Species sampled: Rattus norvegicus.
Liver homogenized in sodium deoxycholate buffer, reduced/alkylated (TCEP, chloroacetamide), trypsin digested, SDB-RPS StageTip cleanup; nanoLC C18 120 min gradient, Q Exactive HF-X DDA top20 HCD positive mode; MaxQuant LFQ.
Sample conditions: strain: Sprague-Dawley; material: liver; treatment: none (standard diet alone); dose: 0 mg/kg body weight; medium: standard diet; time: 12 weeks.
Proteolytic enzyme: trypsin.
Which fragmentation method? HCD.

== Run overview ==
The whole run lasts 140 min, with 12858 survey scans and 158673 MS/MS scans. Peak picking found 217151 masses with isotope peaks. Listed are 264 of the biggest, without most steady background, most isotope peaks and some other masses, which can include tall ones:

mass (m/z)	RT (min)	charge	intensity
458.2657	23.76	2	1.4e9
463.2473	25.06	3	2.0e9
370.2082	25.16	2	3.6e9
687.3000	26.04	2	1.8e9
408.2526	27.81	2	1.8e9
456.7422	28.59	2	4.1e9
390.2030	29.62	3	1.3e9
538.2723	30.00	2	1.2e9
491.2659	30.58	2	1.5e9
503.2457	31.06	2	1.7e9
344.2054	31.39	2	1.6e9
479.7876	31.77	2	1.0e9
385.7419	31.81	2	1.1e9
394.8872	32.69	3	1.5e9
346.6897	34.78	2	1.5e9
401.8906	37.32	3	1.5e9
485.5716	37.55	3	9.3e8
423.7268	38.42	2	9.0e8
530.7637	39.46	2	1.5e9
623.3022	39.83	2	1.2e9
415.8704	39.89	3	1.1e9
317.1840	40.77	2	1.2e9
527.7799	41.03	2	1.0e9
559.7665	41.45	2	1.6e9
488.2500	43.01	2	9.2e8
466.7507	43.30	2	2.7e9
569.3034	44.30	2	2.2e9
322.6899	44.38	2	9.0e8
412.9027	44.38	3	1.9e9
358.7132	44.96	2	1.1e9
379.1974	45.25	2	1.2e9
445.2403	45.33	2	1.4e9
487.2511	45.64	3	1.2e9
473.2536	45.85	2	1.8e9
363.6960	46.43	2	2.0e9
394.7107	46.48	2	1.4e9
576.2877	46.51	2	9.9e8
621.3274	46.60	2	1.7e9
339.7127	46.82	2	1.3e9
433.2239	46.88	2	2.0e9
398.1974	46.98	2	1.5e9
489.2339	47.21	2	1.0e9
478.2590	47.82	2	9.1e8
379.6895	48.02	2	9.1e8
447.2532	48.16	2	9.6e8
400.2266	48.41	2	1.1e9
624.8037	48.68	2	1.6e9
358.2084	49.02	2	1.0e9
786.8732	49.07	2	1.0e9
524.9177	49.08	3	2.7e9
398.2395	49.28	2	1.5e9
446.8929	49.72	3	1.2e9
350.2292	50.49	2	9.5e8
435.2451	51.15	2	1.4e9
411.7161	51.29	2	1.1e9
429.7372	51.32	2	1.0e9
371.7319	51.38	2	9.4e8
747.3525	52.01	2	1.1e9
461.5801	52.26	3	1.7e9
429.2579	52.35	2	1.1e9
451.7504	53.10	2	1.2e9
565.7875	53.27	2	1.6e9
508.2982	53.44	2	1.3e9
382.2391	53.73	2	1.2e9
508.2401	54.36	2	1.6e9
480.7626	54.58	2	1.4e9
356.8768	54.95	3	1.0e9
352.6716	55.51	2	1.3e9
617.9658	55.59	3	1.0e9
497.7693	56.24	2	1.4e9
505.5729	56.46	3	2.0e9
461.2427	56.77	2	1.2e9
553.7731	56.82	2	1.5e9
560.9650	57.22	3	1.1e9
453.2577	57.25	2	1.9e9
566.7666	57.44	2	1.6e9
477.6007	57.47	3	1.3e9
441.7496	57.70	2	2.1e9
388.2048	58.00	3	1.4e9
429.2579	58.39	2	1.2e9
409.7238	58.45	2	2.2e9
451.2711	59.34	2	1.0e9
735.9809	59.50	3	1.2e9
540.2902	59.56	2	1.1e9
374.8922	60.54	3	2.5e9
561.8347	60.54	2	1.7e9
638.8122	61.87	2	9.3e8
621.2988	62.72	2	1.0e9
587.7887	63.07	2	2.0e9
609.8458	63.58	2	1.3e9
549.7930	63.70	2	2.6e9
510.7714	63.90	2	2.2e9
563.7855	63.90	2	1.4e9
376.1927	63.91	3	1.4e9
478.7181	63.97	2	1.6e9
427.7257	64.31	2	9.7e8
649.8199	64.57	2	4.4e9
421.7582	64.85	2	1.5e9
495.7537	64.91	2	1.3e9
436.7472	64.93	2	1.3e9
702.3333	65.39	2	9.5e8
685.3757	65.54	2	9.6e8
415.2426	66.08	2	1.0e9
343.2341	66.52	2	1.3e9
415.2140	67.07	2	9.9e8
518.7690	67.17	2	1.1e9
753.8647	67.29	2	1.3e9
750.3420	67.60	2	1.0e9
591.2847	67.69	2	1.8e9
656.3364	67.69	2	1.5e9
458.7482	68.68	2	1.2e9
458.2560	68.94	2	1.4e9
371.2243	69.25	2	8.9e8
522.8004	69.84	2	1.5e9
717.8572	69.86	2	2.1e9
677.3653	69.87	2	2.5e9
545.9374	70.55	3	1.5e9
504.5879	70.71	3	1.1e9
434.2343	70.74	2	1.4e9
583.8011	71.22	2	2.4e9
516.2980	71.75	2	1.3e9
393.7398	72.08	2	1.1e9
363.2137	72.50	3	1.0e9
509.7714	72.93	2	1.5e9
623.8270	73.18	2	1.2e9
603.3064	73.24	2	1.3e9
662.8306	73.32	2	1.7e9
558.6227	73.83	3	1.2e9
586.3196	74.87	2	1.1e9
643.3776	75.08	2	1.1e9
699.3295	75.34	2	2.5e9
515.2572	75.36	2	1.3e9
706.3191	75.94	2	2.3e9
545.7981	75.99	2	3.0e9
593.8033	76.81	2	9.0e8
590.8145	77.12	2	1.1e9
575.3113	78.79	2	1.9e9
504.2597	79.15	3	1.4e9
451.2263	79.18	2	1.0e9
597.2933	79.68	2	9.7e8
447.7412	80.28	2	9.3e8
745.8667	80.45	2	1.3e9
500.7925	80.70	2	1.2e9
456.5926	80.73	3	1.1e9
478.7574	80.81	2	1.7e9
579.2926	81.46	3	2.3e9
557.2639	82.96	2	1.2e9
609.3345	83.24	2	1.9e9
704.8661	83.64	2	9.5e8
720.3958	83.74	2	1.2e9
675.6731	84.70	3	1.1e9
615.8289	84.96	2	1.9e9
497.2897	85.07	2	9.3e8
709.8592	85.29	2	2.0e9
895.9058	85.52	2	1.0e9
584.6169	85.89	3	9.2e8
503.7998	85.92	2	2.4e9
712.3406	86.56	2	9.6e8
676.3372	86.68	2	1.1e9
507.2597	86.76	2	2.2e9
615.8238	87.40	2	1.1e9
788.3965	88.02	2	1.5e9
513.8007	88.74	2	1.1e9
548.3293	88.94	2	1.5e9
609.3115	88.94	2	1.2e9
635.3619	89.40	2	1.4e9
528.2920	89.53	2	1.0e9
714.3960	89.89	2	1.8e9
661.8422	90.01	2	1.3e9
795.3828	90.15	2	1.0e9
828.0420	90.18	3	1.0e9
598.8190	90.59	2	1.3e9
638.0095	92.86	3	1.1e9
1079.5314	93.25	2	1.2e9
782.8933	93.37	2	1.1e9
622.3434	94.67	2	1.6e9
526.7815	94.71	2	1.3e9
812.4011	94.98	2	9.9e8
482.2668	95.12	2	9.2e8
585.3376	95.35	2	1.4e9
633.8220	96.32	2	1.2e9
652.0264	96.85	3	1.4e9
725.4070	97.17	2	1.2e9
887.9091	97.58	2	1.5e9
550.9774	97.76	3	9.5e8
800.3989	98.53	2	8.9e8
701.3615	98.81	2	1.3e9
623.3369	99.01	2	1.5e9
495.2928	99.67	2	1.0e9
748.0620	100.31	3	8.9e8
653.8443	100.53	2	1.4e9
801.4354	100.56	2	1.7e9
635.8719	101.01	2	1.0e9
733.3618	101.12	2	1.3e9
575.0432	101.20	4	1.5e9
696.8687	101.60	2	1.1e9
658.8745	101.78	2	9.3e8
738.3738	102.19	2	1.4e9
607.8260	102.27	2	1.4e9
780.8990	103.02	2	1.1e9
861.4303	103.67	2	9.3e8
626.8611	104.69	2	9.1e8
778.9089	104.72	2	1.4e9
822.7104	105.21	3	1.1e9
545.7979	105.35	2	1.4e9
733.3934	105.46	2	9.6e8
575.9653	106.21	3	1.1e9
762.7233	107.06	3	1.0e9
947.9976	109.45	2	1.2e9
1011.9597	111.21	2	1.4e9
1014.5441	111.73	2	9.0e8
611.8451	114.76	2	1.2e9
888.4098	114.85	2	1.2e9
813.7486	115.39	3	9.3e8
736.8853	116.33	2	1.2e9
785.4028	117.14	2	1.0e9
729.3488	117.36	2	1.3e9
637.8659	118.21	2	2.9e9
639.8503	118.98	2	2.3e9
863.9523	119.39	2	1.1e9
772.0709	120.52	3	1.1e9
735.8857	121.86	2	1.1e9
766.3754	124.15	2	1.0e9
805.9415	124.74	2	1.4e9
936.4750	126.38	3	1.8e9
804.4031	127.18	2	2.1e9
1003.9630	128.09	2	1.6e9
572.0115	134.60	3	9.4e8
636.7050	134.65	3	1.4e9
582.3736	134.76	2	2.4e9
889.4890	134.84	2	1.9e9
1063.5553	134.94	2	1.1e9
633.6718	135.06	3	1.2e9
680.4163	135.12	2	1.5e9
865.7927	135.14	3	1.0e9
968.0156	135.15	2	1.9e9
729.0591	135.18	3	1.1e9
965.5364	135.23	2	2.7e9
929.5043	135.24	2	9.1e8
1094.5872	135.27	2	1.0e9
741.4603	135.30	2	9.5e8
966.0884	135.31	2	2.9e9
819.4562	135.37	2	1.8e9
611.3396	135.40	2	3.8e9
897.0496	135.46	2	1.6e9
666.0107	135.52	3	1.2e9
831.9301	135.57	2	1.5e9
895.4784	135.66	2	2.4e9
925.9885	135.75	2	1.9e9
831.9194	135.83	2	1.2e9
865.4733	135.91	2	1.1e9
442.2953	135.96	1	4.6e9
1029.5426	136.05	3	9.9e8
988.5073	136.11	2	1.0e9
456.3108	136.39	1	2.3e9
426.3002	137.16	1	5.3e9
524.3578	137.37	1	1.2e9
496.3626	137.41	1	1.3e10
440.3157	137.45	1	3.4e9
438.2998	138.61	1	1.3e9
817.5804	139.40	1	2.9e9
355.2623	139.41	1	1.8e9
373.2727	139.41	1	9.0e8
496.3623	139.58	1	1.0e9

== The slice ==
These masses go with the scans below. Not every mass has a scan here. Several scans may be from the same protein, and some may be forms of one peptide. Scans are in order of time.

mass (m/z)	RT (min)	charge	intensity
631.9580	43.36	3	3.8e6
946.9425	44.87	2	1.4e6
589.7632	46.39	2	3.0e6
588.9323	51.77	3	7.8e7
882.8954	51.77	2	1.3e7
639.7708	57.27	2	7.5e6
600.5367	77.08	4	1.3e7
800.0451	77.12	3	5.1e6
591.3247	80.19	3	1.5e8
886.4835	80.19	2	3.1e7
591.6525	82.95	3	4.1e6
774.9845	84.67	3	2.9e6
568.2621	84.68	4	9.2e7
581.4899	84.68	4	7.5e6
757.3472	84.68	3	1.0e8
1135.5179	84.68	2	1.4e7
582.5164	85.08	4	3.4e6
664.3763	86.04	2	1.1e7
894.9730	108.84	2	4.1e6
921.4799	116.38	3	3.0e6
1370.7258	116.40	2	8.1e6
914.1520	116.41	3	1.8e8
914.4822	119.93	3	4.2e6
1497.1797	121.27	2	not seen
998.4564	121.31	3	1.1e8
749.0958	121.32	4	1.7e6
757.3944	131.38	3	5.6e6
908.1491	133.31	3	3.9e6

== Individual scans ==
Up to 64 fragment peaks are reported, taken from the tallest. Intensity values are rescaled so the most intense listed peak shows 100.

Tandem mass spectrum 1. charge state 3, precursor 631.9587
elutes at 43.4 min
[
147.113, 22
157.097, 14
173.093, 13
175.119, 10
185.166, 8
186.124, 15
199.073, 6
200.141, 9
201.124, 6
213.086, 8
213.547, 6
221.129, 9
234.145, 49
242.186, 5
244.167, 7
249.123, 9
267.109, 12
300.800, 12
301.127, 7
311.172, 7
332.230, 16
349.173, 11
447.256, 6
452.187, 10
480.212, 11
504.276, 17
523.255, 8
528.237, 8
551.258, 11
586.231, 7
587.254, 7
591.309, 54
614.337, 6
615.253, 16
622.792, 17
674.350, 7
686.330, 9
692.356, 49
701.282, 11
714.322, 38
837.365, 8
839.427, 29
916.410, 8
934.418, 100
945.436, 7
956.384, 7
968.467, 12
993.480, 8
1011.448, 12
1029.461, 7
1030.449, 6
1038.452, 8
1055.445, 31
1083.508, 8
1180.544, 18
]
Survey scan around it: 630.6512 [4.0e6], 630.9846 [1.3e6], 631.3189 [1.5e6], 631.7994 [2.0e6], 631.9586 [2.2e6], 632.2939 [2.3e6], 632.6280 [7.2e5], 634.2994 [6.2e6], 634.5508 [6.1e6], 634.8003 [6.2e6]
ID: VGQEHYPN[Deamidated]EFTSGDGKK
Reliability: 0.98
Source protein: Beta-ureidopropionase (Upb1, Q03248)
Explained peaks: y1 147.11; b2 157.10; int. GK 186.12; int. PN[Deamidated] 213.09; int. FT-CO 221.13; int. FT 249.12; int. EH 267.11; y3 332.23; y4 447.26; int. GQEH 452.19; y5 504.28; b5 551.26; y6 591.31; y7-H2O 674.35; a6 686.33; y7 692.36; b6 714.32; y8 839.43; y9 968.47; b9 1055.45; y11 1180.54

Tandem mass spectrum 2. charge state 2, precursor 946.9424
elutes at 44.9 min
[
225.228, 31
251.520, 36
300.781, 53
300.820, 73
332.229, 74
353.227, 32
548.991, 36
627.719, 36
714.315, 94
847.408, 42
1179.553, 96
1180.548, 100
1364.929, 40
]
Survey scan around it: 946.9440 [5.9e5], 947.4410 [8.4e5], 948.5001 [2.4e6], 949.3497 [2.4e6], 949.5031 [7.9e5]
Relative to scan 1, the neutral mass is about 0.98 Da lighter. Recurring here: scan 1's b6 and y3. Shifted by that mass: that scan's y11 to 1179.55.
ID: VGQEHYPNEFTSGDGKK
Reliability: 0.60
Source protein: Beta-ureidopropionase (Upb1, Q03248), if the peptide is right
Explained peaks: y3 332.23; b6 714.32; y11 1179.55; y11 13C 1180.55

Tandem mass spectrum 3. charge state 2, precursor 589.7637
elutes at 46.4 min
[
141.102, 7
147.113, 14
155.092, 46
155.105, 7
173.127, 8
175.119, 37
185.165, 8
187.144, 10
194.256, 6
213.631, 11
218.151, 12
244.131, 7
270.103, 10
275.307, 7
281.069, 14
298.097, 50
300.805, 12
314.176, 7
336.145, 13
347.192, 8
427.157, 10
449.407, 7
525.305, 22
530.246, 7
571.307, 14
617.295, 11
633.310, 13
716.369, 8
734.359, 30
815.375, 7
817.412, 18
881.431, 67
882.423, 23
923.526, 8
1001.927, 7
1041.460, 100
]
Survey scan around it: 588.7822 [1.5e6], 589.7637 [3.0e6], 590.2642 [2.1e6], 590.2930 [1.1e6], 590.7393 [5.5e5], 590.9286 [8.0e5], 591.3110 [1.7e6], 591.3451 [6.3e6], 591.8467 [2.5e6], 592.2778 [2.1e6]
ID: HC[Carbamidomethyl]FTC[Carbamidomethyl]ALNR
Reliability: 0.99
Source protein: Beta-ureidopropionase (Upb1, Q03248)
Explained peaks: y1 175.12; a2 270.10; b2 298.10; b3-H2O 427.16; y5 633.31; y6 734.36; y7 881.43; y8 1041.46

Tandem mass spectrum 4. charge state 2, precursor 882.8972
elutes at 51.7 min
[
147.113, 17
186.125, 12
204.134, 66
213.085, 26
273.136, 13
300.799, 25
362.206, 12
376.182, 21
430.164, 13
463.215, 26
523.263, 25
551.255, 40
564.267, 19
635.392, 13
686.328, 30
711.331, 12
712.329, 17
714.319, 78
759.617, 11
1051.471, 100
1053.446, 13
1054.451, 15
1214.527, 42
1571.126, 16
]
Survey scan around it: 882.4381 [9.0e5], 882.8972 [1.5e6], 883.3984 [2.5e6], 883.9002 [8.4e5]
Compared with scan 1, the neutral mass is about 129.07 Da lighter. Recurring here: that scan's b5, b6 and y1. Shifted by that mass: scan 1's y11 to 1051.47 (y10 here).
ID: VGQEHYPNEFTSGDGK
Reliability: 0.99
Source protein: Beta-ureidopropionase (Upb1, Q03248)
Explained peaks: y1 147.11; y2-H2O 186.13; y2 204.13; y4 376.18; y5 463.22; a5 523.26; b5 551.26; y6 564.27; a6 686.33; y7 711.33; b6 714.32; y10 1051.47; b9 1054.45; y11 1214.53

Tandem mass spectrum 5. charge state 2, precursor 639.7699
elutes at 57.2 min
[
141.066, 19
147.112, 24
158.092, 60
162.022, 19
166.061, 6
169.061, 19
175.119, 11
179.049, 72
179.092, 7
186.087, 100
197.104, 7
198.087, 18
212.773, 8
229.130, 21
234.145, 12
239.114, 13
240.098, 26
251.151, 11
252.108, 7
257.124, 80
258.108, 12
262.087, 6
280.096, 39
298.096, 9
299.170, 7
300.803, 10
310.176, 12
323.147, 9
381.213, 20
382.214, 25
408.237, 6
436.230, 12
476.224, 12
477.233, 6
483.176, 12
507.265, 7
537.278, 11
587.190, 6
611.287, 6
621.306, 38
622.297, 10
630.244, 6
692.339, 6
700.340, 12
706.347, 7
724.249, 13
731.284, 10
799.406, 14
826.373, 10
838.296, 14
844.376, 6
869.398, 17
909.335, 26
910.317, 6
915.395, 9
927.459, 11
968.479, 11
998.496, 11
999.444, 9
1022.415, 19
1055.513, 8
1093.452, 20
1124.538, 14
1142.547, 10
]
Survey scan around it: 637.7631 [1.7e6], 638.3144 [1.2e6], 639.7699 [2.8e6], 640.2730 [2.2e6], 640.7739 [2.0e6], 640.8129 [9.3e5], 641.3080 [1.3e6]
ID: NAAIANHC[Carbamidomethyl]FTC[Carbamidomethyl]
Reliability: 0.99
Source protein: Beta-ureidopropionase (Upb1, Q03248)
Explained peaks: a2 158.09; b2-NH3 169.06; y1 179.05; b2 186.09; a3 229.13; b3-H2O 239.11; b3-NH3 240.10; int. NH 252.11; b3 257.12; y2-H2O 262.09; y2 280.10; int. HC[Carbamidomethyl] 298.10; int. IAN 299.17; int. ANH 323.15; int. IANH 436.23; int. ANHC[Carbamidomethyl] 483.18; b6-H2O 537.28; y4 587.19; b7 692.34; y5 724.25; y6 838.30; y7 909.34; b9 999.44; y8 1022.42; y9 1093.45

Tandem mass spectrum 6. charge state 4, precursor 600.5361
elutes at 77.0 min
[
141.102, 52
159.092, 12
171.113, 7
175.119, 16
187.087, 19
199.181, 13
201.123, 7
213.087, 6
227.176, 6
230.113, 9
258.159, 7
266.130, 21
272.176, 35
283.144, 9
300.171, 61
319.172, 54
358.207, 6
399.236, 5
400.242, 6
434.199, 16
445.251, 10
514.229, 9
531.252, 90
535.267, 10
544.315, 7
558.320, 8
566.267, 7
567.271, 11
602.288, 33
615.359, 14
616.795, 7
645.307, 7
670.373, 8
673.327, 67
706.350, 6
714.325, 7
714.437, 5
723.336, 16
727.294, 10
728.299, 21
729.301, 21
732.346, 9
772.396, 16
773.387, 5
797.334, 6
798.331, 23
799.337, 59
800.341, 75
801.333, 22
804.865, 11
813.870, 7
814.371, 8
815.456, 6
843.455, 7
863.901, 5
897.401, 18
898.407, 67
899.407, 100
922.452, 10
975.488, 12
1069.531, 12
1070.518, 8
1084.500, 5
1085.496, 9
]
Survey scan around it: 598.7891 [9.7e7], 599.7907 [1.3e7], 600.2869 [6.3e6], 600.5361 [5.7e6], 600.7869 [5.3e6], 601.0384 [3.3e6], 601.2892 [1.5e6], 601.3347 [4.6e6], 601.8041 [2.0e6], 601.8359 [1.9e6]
ID: KAHHDLGYFYGSSYVAAPDGSR isolated at M+1
Reliability: 0.99
Source protein: Beta-ureidopropionase (Upb1, Q03248)
Explained peaks: y1 175.12; y5(2+) 266.13; y3 319.17; y4 434.20; y5-NH3 514.23; y5 531.25; b9(2+) 535.27; y6 602.29; b10(2+) 616.80; b11(2+) 645.31; y7 673.33; b13-H2O(2+) 723.34; b13(2+) 732.35; y8 772.40; b14-H2O(2+) 804.87; b14(2+) 813.87; b14(2+) 13C 814.37; b8 922.45; b9 1069.53

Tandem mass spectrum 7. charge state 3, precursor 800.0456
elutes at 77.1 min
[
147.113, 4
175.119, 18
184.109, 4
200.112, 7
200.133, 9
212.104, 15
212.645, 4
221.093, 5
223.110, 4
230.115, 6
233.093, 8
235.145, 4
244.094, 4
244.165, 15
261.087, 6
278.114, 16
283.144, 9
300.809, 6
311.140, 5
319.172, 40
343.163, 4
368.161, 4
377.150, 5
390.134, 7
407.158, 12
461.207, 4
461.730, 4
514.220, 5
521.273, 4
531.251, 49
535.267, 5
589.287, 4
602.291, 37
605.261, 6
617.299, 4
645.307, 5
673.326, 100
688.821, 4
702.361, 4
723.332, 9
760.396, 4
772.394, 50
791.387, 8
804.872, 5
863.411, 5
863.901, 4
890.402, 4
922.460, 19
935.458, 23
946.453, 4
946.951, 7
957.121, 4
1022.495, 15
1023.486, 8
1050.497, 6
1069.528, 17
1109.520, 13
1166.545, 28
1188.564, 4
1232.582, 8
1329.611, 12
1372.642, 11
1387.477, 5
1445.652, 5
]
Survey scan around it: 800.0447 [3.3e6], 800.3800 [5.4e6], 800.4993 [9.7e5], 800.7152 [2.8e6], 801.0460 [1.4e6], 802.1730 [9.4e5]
ID: KAHHDLGYFYGSSYVAAPDGSR
Reliability: 0.99
Source protein: Beta-ureidopropionase (Upb1, Q03248)
Explained peaks: y1 175.12; int. GY 221.09; int. YF-CO 283.14; int. YF 311.14; y3 319.17; int. GYF 368.16; b8(2+) 461.73; y5-NH3 514.22; y5 531.25; b9(2+) 535.27; b5 589.29; y6 602.29; b11(2+) 645.31; y7 673.33; b12(2+) 688.82; b6 702.36; b13-H2O(2+) 723.33; y8 772.39; b14-H2O(2+) 804.87; b15(2+) 863.41; b16-NH3(2+) 890.40; b8 922.46; y9 935.46; y10 1022.50; b9 1069.53; y11 1109.52; y12 1166.55; b10 1232.58; y13 1329.61; b13-H2O 1445.65

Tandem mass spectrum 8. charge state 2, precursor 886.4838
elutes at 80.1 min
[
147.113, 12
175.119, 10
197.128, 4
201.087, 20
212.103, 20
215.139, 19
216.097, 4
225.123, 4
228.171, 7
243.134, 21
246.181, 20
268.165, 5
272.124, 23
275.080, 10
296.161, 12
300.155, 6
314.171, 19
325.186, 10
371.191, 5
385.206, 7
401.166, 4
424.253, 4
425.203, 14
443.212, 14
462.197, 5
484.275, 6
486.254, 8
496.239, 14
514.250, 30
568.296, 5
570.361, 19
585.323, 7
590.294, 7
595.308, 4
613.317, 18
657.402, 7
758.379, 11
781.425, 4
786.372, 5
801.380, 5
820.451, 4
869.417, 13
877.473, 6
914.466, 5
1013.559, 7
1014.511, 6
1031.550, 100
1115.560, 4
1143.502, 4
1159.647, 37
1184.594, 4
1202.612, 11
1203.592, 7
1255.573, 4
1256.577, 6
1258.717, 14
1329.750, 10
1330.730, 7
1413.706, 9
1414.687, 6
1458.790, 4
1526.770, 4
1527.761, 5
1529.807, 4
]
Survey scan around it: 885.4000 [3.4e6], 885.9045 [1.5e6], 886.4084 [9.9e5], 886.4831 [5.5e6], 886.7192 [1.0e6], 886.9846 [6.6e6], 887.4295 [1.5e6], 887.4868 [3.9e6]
ID: ELAEAVKPNYSPNIVK
Reliability: 0.99
Source protein: Beta-ureidopropionase (Upb1, Q03248)
Explained peaks: y1 147.11; int. AE 201.09; int. PN 212.10; a2 215.14; b2-H2O 225.12; y2-H2O 228.17; b2 243.13; y2 246.18; int. AEA 272.12; b3-H2O 296.16; int. EAV 300.16; b3 314.17; int. PNI 325.19; int. AEAV 371.19; int. LAEA 385.21; int. PNIV 424.25; b4-H2O 425.20; b4 443.21; int. PNYS 462.20; a5 486.25; b5-H2O 496.24; b5 514.25; y5 570.36; a6 585.32; b6-H2O 595.31; b6 613.32; y7 820.45; precursor-H2O(2+) 877.47; y9-NH3 1014.51; y9 1031.55; b10 1115.56; y10 1159.65; b11-H2O 1184.59; b11 1202.61; y11 1258.72; y12 1329.75; b13 1413.71; y13 1458.79; b14 1526.77; b14 13C 1527.76

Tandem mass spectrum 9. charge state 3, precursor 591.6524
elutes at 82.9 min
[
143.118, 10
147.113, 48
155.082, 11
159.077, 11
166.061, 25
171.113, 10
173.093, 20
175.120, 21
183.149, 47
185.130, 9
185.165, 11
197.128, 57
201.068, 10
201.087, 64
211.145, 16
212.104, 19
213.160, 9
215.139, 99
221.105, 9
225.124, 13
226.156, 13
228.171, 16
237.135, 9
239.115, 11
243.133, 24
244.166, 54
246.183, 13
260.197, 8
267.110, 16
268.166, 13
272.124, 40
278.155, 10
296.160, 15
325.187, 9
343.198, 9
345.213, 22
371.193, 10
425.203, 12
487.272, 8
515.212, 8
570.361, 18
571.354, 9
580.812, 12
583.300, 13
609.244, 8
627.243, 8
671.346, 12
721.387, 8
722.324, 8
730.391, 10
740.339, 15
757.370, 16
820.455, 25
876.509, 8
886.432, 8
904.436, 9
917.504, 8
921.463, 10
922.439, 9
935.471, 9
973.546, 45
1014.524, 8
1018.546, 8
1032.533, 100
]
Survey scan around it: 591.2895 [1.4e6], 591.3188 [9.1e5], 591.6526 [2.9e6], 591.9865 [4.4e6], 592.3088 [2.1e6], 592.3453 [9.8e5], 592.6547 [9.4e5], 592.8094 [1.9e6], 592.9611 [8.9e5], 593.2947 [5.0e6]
Compared with scan 8, the neutral mass is about 0.98 Da heavier. Shared peaks include that scan's b2, y1, y2, y5 and y7. Moved by the same mass: scan 8's y9 to 1032.53.
ID: ELAEAVKPN[Deamidated]YSPNIVK
Reliability: 0.98
Source protein: Beta-ureidopropionase (Upb1, Q03248)
Explained peaks: y1 147.11; a2 215.14; b2-H2O 225.12; y2-H2O 228.17; b2 243.13; y2 246.18; int. AEA 272.12; b3-H2O 296.16; int. PNI 325.19; int. AEAV 371.19; b4-H2O 425.20; y5 570.36; y10(2+) 580.81; y13-H2O(2+) 721.39; y13(2+) 730.39; y7 820.46; y8 935.47; y9-H2O 1014.52; y9 1032.53

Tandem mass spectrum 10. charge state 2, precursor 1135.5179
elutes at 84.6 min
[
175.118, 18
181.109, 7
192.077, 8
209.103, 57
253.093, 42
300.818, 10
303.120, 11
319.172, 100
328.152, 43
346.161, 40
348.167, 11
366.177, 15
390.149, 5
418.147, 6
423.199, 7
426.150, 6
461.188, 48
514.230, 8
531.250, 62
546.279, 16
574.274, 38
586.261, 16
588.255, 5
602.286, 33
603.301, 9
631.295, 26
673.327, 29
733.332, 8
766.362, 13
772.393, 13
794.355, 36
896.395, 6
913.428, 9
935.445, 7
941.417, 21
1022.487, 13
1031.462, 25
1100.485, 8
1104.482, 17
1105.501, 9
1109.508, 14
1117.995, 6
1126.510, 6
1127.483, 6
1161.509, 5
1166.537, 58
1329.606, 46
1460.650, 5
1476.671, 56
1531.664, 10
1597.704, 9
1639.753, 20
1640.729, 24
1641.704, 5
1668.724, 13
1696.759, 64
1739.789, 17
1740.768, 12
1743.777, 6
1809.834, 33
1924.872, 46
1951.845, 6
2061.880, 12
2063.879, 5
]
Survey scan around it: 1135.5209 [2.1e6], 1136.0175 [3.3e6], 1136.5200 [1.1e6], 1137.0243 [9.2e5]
Against scan 7, the neutral mass is about 128.09 Da lighter. The peaks in common include scan 7's y6, y7, y8, y9, y10, y11, y12 and y13. Moved by the same mass: that scan's b5 to 461.19 (b4 here), b6 to 574.27 (b5 here), b8 to 794.36 (b7 here), b9 to 941.42 (b8 here), b10 to 1104.48 (b9 here).
ID: AHHDLGYFYGSSYVAAPDGSR
Reliability: 0.99
Source protein: Beta-ureidopropionase (Upb1, Q03248)
Explained peaks: y1 175.12; a2 181.11; b2 209.10; int. HD 253.09; y3 319.17; b3-H2O 328.15; b3 346.16; int. HDL 366.18; int. HHD 390.15; int. HDLG 423.20; b4 461.19; y5-NH3 514.23; y5 531.25; a5 546.28; b5 574.27; y6 602.29; a6 603.30; b6 631.30; y7 673.33; a7 766.36; y8 772.39; b7 794.36; a8 913.43; y9 935.45; b8 941.42; y10 1022.49; y19(2+) 1031.46; b9 1104.48; y11 1109.51; precursor-H2O(2+) 1126.51; b10 1161.51; y12 1166.54; y13 1329.61; y14 1476.67; b14 1597.70; y15 1639.75; b15 1668.72; y16 1696.76; b16 1739.79; y17 1809.83; y18 1924.87; b18 1951.85

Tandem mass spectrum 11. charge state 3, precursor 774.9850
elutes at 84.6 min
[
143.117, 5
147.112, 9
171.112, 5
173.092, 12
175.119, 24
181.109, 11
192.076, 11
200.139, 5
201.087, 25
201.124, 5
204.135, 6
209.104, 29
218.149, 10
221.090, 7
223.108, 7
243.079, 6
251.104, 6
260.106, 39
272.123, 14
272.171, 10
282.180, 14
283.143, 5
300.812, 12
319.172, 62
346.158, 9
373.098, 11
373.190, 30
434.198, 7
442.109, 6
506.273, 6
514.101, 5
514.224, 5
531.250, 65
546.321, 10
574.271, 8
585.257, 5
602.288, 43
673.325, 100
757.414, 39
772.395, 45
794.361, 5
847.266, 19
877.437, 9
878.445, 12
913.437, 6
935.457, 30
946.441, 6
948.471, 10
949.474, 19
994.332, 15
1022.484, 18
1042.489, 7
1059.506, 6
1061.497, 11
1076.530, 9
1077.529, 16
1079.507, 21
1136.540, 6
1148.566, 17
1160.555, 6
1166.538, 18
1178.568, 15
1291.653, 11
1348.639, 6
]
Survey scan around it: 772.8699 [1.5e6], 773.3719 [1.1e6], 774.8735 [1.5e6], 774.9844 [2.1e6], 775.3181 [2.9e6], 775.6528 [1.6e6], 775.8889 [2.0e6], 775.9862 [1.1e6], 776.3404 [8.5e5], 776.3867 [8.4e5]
Compared with scan 10, the neutral mass is about 52.91 Da heavier. Shared peaks include that scan's y3, y5, y6, y7, y8, y9, y10 and y12. Moved by the same mass: that scan's b4 to 514.10, b7 to 847.27, b8 to 994.33.
ID: AHHDLGYFYGSSYVAAPDGSR, carrying an iron(III) ion in place of three protons (+52.911 Da) at an undetermined site
Reliability: 0.90
Source protein: Beta-ureidopropionase (Upb1, Q03248)
Explained peaks: int. LG-CO 143.12; int. LG 171.11; y1 175.12; a2 181.11; b2 209.10; int. GY 221.09; int. SY-CO 223.11; int. SY 251.10; y3 319.17; b3 346.16; y4 434.20; b4 514.10; y5-NH3 514.22; y5 531.25; y6-NH3 585.26; y6 602.29; y7 673.33; y8 772.40; b7 847.27; y9 935.46; b8 994.33; y10 1022.48; y12 1166.54

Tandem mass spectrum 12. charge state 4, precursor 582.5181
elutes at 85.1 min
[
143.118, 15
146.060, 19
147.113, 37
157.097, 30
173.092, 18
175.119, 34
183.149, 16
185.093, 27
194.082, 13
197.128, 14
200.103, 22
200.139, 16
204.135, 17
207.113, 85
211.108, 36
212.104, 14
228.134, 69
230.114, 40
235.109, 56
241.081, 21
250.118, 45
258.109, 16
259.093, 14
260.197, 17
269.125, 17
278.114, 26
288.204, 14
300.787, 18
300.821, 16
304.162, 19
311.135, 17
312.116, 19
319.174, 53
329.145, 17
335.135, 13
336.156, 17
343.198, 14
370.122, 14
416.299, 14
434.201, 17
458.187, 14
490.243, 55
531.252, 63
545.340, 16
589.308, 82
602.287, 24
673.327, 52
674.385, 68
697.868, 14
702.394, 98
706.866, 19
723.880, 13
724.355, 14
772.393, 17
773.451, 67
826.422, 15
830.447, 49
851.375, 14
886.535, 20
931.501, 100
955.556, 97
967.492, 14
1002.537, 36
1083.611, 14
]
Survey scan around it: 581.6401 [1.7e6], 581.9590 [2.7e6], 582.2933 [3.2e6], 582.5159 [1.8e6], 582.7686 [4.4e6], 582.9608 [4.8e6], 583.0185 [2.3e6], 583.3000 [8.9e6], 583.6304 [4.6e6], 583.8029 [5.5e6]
ID: AH[Carbamidomethyl]HDLGYFYGSSYVAAPDGSR
Reliability: 0.15
Alternative assignments: AHH[Carbamidomethyl]DLGYFYGSSYVAAPDGSR (prob. 0.15); [Carbamidomethyl]-AHHDLGYFYGSSYVAAPDGSR (prob. 0.05)
Source protein: Beta-ureidopropionase (Upb1, Q03248), if the peptide is right
Explained peaks, assuming the first: y1 175.12; b6(3+) 230.11; y3 319.17; y4 434.20; y5 531.25; y6 602.29; y7 673.33; y8 772.39; b7 851.38

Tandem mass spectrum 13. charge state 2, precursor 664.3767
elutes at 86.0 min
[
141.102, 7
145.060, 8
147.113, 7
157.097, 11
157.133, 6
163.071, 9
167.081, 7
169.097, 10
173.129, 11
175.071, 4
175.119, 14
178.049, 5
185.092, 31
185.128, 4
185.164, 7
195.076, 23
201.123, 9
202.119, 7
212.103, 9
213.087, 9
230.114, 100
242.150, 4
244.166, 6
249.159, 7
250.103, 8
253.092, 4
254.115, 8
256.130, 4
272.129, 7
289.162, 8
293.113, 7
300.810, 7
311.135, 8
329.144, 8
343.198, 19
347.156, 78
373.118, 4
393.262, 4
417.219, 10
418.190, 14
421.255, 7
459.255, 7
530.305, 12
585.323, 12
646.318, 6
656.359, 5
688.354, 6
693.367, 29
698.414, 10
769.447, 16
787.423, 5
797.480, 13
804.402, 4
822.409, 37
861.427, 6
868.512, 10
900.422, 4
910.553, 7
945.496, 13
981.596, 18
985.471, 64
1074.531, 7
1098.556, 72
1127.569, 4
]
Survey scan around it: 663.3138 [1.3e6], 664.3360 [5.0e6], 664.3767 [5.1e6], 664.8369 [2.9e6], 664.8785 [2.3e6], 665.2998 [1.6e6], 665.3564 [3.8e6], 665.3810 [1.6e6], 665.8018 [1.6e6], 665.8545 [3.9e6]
ID: IVKEDLVLAPSSG
Reliability: 0.99
Source protein: Beta-ureidopropionase (Upb1, Q03248)
Explained peaks: y2-H2O 145.06; y2 163.07; a2 185.16; y3 250.10; int. APS 256.13; y4-H2O 329.14; y4 347.16; y5 418.19; b5 585.32; b7 797.48; b8 910.55; b9 981.60

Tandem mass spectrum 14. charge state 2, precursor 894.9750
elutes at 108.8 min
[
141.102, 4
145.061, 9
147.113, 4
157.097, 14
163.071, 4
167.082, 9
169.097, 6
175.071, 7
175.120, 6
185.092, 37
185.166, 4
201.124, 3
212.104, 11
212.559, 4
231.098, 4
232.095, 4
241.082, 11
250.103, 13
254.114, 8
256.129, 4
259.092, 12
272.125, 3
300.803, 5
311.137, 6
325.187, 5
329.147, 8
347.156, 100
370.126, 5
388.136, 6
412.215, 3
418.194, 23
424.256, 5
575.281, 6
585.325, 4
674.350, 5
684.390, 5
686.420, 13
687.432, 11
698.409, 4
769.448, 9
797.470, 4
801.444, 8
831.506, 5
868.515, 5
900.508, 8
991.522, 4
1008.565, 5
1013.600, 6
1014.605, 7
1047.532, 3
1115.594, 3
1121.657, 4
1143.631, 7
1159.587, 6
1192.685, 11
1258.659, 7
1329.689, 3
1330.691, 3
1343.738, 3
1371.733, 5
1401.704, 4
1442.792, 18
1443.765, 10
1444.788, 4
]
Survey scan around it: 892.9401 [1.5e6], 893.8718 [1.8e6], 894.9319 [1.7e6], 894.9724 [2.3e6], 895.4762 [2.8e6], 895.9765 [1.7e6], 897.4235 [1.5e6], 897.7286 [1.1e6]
Compared with scan 13, the neutral mass is about 461.20 Da heavier. The peaks in common include scan 13's y2, y3, y4 and y5. Shifted by that mass: scan 13's b7 to 1258.66 (b11 here), b9 to 1442.79 (b13 here).
ID: YSPNIVKEDLVLAPSSG
Reliability: 0.99
Source protein: Beta-ureidopropionase (Upb1, Q03248)
Explained peaks: y2-H2O 145.06; y2 163.07; y3-H2O 232.10; y3 250.10; int. PSS-H2O 254.11; int. APS 256.13; int. PSS 272.13; int. PNI 325.19; y4-H2O 329.15; y4 347.16; int. SPNI 412.22; y5 418.19; int. PNIV 424.26; b5 575.28; b6 674.35; y11 1115.59; b10 1159.59; b11 1258.66; b13 1442.79

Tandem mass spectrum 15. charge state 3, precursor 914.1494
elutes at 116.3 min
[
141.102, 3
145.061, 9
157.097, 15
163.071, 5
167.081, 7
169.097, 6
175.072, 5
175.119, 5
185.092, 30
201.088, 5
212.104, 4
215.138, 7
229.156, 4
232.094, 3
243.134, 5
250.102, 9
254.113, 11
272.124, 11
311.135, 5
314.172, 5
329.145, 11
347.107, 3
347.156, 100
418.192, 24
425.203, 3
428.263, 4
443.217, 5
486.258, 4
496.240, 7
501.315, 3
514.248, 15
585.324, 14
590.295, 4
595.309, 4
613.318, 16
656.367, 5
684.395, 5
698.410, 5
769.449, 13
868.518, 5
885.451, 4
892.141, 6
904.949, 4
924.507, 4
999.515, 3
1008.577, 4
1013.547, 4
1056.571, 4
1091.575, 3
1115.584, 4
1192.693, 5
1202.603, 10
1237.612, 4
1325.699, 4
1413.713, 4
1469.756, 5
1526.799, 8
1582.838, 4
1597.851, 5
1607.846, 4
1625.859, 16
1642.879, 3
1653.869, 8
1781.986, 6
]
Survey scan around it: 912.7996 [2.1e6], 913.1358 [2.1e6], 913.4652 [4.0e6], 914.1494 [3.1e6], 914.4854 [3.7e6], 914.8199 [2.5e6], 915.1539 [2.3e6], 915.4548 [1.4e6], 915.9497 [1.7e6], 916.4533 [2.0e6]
Relative to scan 14, this peptide measures about 951.49 Da heavier. The peaks in common include that scan's y2, y3, y4 and y5. Shifted by that mass: scan 14's b5 to 1526.80 (b14 here), b6 to 1625.86 (b15 here).
ID: ELAEAVKPNYSPNIVKEDLVLAPSSG
Reliability: 0.99
Source protein: Beta-ureidopropionase (Upb1, Q03248)
Explained peaks: int. AP-CO 141.10; y2-H2O 145.06; int. SP-CO 157.10; y2 163.07; int. SP-H2O 167.08; int. AP 169.10; int. SS 175.07; int. SP 185.09; int. AE 201.09; int. PN 212.10; a2 215.14; y3-H2O 232.09; b2 243.13; y3 250.10; int. AEA-H2O 254.11; int. AEA 272.12; b3 314.17; y4-H2O 329.15; y4 347.16; y5 418.19; b4-H2O 425.20; b4 443.22; a5 486.26; b5-H2O 496.24; b5 514.25; a6 585.32; b6-H2O 595.31; b6 613.32; b18(2+) 999.52; b10 1115.58; b11 1202.60; b13 1413.71; b14 1526.80; a15 1597.85; b15-H2O 1607.85; b15 1625.86

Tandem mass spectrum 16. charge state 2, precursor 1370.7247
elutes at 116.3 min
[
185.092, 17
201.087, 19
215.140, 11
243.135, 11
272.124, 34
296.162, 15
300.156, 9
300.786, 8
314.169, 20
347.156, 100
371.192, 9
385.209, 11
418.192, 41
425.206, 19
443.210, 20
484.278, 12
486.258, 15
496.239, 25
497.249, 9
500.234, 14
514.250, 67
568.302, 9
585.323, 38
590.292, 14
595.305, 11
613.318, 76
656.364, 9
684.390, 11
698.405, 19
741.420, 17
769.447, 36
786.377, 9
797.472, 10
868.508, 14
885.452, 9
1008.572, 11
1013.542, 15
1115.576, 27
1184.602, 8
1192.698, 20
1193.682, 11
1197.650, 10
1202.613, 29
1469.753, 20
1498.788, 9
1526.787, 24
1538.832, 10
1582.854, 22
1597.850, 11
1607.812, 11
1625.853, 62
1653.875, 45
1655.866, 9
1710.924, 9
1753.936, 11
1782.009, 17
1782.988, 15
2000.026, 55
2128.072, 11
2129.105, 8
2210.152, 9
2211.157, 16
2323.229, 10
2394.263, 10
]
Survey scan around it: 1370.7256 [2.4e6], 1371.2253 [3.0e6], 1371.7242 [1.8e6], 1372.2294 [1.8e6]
Same neutral mass as scan 15, in a different charge state and at about the same time. Shared peaks include scan 15's b5, b6, b10, b11, b14, b15, y4 and y5.
ID: ELAEAVKPNYSPNIVKEDLVLAPSSG
Reliability: 0.99
Source protein: Beta-ureidopropionase (Upb1, Q03248)
Explained peaks: int. SP 185.09; int. AE 201.09; a2 215.14; b2 243.14; int. AEA 272.12; b3-H2O 296.16; int. EAV 300.16; b3 314.17; y4 347.16; int. AEAV 371.19; int. LAEA 385.21; y5 418.19; b4-H2O 425.21; b4 443.21; a5 486.26; b5-H2O 496.24; b5 514.25; a6 585.32; b6-H2O 595.31; b6 613.32; b7 741.42; b10 1115.58; b11-H2O 1184.60; b22(2+) 1197.65; b11 1202.61; a14 1498.79; b14 1526.79; y15 1538.83; a15 1597.85; b15-H2O 1607.81; b15 1625.85; b16 1753.94; y19 2000.03; b20 2210.15; b20 13C 2211.16; b21 2323.23; b22 2394.26

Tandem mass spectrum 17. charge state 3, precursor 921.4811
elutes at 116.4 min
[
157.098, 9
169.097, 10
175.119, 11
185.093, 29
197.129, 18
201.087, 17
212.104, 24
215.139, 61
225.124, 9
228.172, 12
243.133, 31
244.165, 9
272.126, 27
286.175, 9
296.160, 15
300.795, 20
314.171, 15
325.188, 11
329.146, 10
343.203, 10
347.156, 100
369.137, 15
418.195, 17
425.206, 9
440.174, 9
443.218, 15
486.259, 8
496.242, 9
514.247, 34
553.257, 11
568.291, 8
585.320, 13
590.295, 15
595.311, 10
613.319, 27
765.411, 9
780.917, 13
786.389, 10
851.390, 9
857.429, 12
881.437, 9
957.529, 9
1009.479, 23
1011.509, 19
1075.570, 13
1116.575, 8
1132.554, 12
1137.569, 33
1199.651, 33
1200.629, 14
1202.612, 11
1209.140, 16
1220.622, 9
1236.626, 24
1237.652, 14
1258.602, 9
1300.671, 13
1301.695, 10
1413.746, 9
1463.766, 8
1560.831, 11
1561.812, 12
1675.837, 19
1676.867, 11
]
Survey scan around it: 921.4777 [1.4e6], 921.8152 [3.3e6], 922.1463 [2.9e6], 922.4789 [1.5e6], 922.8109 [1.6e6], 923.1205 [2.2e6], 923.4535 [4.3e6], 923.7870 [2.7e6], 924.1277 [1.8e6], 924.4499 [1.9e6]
ID: unknown

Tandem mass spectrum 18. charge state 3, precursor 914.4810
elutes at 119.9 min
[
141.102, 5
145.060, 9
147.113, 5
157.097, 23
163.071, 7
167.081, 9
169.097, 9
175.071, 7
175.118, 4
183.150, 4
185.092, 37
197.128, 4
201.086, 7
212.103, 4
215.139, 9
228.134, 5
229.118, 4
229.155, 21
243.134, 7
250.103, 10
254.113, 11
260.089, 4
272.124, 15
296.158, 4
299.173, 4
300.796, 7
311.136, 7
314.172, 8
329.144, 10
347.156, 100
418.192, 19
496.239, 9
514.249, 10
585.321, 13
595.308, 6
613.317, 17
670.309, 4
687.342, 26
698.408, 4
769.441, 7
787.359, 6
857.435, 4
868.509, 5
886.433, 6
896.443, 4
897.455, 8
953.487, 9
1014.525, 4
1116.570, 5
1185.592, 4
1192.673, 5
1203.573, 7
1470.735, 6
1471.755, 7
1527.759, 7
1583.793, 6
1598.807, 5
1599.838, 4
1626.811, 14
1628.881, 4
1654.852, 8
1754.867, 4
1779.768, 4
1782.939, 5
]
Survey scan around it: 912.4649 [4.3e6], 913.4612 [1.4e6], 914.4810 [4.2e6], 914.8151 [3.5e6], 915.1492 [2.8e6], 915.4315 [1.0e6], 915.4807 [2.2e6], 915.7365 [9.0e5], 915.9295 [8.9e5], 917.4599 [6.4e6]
Against scan 16, this peptide measures about 0.99 Da heavier. The peaks in common include scan 16's b2, b3, b5, b6, y4 and y5. Moved by the same mass: scan 16's b10 to 1116.57, b11 to 1203.57, b14 to 1527.76, b15 to 1626.81.
ID: ELAEAVKPN[Deamidated]YSPNIVKEDLVLAPSSG
Reliability: 0.90
Source protein: Beta-ureidopropionase (Upb1, Q03248)
Explained peaks: int. AP-CO 141.10; y2-H2O 145.06; int. SP-CO 157.10; y2 163.07; int. SP-H2O 167.08; int. AP 169.10; int. SS 175.07; int. SP 185.09; int. AE 201.09; int. PN 212.10; a2 215.14; int. NI 228.13; int. DL 229.12; b2 243.13; y3 250.10; int. AEA-H2O 254.11; int. AEA 272.12; b3-H2O 296.16; b3 314.17; y4-H2O 329.14; y4 347.16; y5 418.19; b5-H2O 496.24; b5 514.25; a6 585.32; b6-H2O 595.31; b6 613.32; b9 953.49; b10 1116.57; b11-H2O 1185.59; b11 1203.57; b14 1527.76; b15 1626.81

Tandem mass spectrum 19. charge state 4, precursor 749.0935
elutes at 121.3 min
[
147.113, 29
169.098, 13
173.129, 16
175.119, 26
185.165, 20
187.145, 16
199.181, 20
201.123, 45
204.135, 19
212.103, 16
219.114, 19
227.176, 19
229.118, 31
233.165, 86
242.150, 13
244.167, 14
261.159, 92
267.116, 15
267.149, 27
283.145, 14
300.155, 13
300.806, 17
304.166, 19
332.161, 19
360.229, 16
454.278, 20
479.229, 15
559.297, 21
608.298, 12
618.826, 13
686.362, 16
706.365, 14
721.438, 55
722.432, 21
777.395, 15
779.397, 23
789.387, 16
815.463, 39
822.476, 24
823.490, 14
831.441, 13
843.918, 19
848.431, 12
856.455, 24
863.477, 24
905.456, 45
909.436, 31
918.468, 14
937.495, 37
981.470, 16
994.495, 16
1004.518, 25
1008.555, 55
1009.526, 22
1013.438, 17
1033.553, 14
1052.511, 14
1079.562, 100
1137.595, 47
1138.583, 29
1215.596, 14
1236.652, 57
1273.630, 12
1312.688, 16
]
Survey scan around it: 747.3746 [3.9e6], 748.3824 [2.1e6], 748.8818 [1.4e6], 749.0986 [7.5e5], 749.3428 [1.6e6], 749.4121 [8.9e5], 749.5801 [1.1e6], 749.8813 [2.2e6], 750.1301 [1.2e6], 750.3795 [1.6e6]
ID: VGDFNESTYYMEGNLGHPVFQTQFGR
Reliability: 0.90
Source protein: Beta-ureidopropionase (Upb1, Q03248)
Explained peaks: y1 175.12; y14(2+) 779.40; y15(2+) 843.92; y16(2+) 909.44; y9 1079.56; y11 1273.63

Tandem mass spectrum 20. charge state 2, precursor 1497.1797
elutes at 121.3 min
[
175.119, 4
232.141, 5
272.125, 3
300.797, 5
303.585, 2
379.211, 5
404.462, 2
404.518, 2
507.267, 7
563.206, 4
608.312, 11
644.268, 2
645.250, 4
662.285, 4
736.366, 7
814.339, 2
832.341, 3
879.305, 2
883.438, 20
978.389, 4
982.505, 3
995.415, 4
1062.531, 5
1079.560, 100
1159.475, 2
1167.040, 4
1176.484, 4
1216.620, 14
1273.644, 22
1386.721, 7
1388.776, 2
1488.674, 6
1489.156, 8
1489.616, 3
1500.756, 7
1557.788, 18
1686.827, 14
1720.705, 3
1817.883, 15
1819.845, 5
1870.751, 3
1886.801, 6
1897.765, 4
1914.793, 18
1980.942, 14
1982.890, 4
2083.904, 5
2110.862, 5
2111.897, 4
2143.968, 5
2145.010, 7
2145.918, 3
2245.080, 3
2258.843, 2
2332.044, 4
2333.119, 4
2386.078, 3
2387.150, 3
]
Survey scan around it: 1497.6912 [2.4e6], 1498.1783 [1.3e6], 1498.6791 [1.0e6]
Same neutral mass as scan 19, at another charge and at about the same time. The peaks in common include that scan's y1, y9 and y11.
ID: VGDFNESTYYMEGNLGHPVFQTQFGR
Reliability: 0.99
Source protein: Beta-ureidopropionase (Upb1, Q03248)
Explained peaks: y1 175.12; y2 232.14; b3 272.13; y3 379.21; y4 507.27; y5 608.31; b6-H2O 644.27; b6-NH3 645.25; b6 662.29; y6 736.37; b8-H2O 832.34; y7 883.44; y8 982.51; b9-H2O 995.42; y9-NH3 1062.53; y9 1079.56; b10-NH3 1159.48; b10 1176.48; y10 1216.62; y11 1273.64; y12 1386.72; precursor-NH3(2+) 1488.67; y13 1500.76; y14 1557.79; y15 1686.83; b15 1720.71; y16 1817.88; a17 1886.80; b17-NH3 1897.77; b17 1914.79; y17 1980.94; y18 2143.97; y19 2245.08; y20 2332.04; b21 2386.08

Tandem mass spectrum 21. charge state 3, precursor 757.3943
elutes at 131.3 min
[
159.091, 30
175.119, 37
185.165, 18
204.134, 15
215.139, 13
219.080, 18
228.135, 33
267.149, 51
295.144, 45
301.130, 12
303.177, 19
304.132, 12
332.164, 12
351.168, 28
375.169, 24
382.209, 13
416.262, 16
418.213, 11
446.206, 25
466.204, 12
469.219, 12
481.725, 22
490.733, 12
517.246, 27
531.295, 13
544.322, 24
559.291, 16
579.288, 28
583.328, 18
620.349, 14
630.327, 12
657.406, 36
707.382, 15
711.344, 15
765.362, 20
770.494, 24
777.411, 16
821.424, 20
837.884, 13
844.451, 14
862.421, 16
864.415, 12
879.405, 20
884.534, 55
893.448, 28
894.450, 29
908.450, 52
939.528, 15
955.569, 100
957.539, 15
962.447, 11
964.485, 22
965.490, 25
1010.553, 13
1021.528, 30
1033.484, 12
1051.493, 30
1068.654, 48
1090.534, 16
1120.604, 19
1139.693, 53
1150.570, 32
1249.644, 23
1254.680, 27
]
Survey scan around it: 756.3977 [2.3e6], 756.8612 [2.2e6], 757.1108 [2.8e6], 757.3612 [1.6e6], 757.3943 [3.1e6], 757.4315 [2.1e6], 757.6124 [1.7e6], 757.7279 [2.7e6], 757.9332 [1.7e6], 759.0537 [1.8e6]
ID: DHGGVLWNTAVVISNSGLVM[Oxidation]GK
Reliability: 0.99
Source protein: Beta-ureidopropionase (Upb1, Q03248)
Explained peaks: Imm-W 159.09; y2 204.13; int. VM[Oxidation]G 304.13; y3 351.17; b5 466.20; b9-H2O(2+) 481.73; b9(2+) 490.73; b10-H2O(2+) 517.25; b6 579.29; y6 620.35; y7 707.38; b7 765.36; y8 821.42; y9-CH4SO 844.45; b8 879.41; y9 908.45; y10-CH4SO 957.54; b9-H2O 962.45; y10 1021.53; b10-H2O 1033.48; b10 1051.49; y11 1120.60; b11 1150.57; b12 1249.64
Likely also present: AGVM[Oxidation]ALANLLQIQR (2+), giving y1 175.12; b3 228.14; y2 303.18; b4 375.17; y3 416.26; b5 446.21; y4 544.32; b6 559.29; b7 630.33; y5 657.41; y7 884.53; y8 955.57; y9 1068.65; y10 1139.69

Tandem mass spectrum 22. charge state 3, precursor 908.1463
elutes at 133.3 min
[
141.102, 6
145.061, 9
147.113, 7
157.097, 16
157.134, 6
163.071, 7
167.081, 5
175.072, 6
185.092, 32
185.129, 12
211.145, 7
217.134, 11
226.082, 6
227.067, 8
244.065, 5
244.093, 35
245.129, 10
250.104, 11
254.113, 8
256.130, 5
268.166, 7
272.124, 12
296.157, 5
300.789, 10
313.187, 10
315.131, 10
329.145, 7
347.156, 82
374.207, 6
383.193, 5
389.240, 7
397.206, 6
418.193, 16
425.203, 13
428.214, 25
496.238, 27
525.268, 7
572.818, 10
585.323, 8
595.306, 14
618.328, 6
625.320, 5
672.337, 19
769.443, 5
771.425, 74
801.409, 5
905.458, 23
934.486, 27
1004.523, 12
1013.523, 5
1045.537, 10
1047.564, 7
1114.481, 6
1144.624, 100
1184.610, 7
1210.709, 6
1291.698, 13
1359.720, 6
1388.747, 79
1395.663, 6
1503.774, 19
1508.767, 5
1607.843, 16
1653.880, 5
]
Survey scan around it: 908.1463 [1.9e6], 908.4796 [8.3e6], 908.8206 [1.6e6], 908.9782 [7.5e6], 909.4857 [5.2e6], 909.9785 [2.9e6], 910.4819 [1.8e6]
Relative to scan 15, the neutral mass is about 18.01 Da lighter. The peaks in common include scan 15's y2, y3, y4 and y5. Moved by the same mass: that scan's b3 to 296.16, b4 to 425.20, b5 to 496.24, b6 to 595.31, b11 to 1184.61.
ID: [Glu->pyro-Glu]-ELAEAVKPNYSPNIVKEDLVLAPSSG
Reliability: 0.75
Source protein: Beta-ureidopropionase (Upb1, Q03248), if the peptide is right
Explained peaks: y2-H2O 145.06; y2 163.07; y3 250.10; int. AEA-H2O 254.11; int. APS 256.13; a3 268.17; int. AEA 272.12; b3 296.16; y4-H2O 329.15; y4 347.16; a4 397.21; y5 418.19; b4 425.20; b5 496.24; b6 595.31; b9 934.49; b21-NH3(2+) 1144.62; b11 1184.61; b13 1395.66; b14 1508.77; b15 1607.84

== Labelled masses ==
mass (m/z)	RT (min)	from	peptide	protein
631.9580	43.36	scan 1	VGQEHYPN[Deamidated]EFTSGDGKK	Upb1
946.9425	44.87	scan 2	VGQEHYPNEFTSGDGKK (uncertain)	Upb1, if the peptide is right
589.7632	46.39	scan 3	HC[Carbamidomethyl]FTC[Carbamidomethyl]ALNR	Upb1
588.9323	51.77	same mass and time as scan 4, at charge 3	VGQEHYPNEFTSGDGK	Upb1
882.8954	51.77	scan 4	VGQEHYPNEFTSGDGK	Upb1
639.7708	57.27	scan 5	NAAIANHC[Carbamidomethyl]FTC[Carbamidomethyl]	Upb1
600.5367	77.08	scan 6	KAHHDLGYFYGSSYVAAPDGSR isolated at M+1	Upb1
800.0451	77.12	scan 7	KAHHDLGYFYGSSYVAAPDGSR	Upb1
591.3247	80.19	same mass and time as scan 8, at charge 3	ELAEAVKPNYSPNIVK	Upb1
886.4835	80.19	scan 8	ELAEAVKPNYSPNIVK	Upb1
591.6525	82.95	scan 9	ELAEAVKPN[Deamidated]YSPNIVK	Upb1
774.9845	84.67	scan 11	AHHDLGYFYGSSYVAAPDGSR + an iron(III) ion in place of three protons (+52.911 Da) (site open)	Upb1
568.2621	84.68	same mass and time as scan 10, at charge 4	AHHDLGYFYGSSYVAAPDGSR	Upb1
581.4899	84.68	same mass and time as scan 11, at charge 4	AHHDLGYFYGSSYVAAPDGSR with an iron(III) ion in place of three protons (+52.911 Da); the site is not settled	Upb1
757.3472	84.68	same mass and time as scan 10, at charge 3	AHHDLGYFYGSSYVAAPDGSR	Upb1
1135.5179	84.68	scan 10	AHHDLGYFYGSSYVAAPDGSR	Upb1
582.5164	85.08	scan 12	AH[Carbamidomethyl]HDLGYFYGSSYVAAPDGSR (only a guess)	Upb1, if the peptide is right
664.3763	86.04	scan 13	IVKEDLVLAPSSG	Upb1
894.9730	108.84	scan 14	YSPNIVKEDLVLAPSSG	Upb1
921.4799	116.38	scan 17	no label	-
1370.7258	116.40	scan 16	ELAEAVKPNYSPNIVKEDLVLAPSSG	Upb1
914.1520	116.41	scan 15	ELAEAVKPNYSPNIVKEDLVLAPSSG	Upb1
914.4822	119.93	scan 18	ELAEAVKPN[Deamidated]YSPNIVKEDLVLAPSSG	Upb1
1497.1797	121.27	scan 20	VGDFNESTYYMEGNLGHPVFQTQFGR	Upb1
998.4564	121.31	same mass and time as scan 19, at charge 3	VGDFNESTYYMEGNLGHPVFQTQFGR	Upb1
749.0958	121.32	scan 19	VGDFNESTYYMEGNLGHPVFQTQFGR	Upb1
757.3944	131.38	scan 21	DHGGVLWNTAVVISNSGLVM[Oxidation]GK	Upb1
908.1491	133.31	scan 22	[Glu->pyro-Glu]-ELAEAVKPNYSPNIVKEDLVLAPSSG (uncertain)	Upb1, if the peptide is right

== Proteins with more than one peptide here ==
- Scans 1, 3, 4, 5, 6, 7, 8, 9, 10, 11, 13, 14, 15, 16, 18, 19, 20 and 21: 12 peptides of Beta-ureidopropionase (Upb1, Q03248). These scans cover residues 172-193, 202-227, 274-326 and 368-393 of its 393 residues. Scans 2, 12 and 22 may belong here too.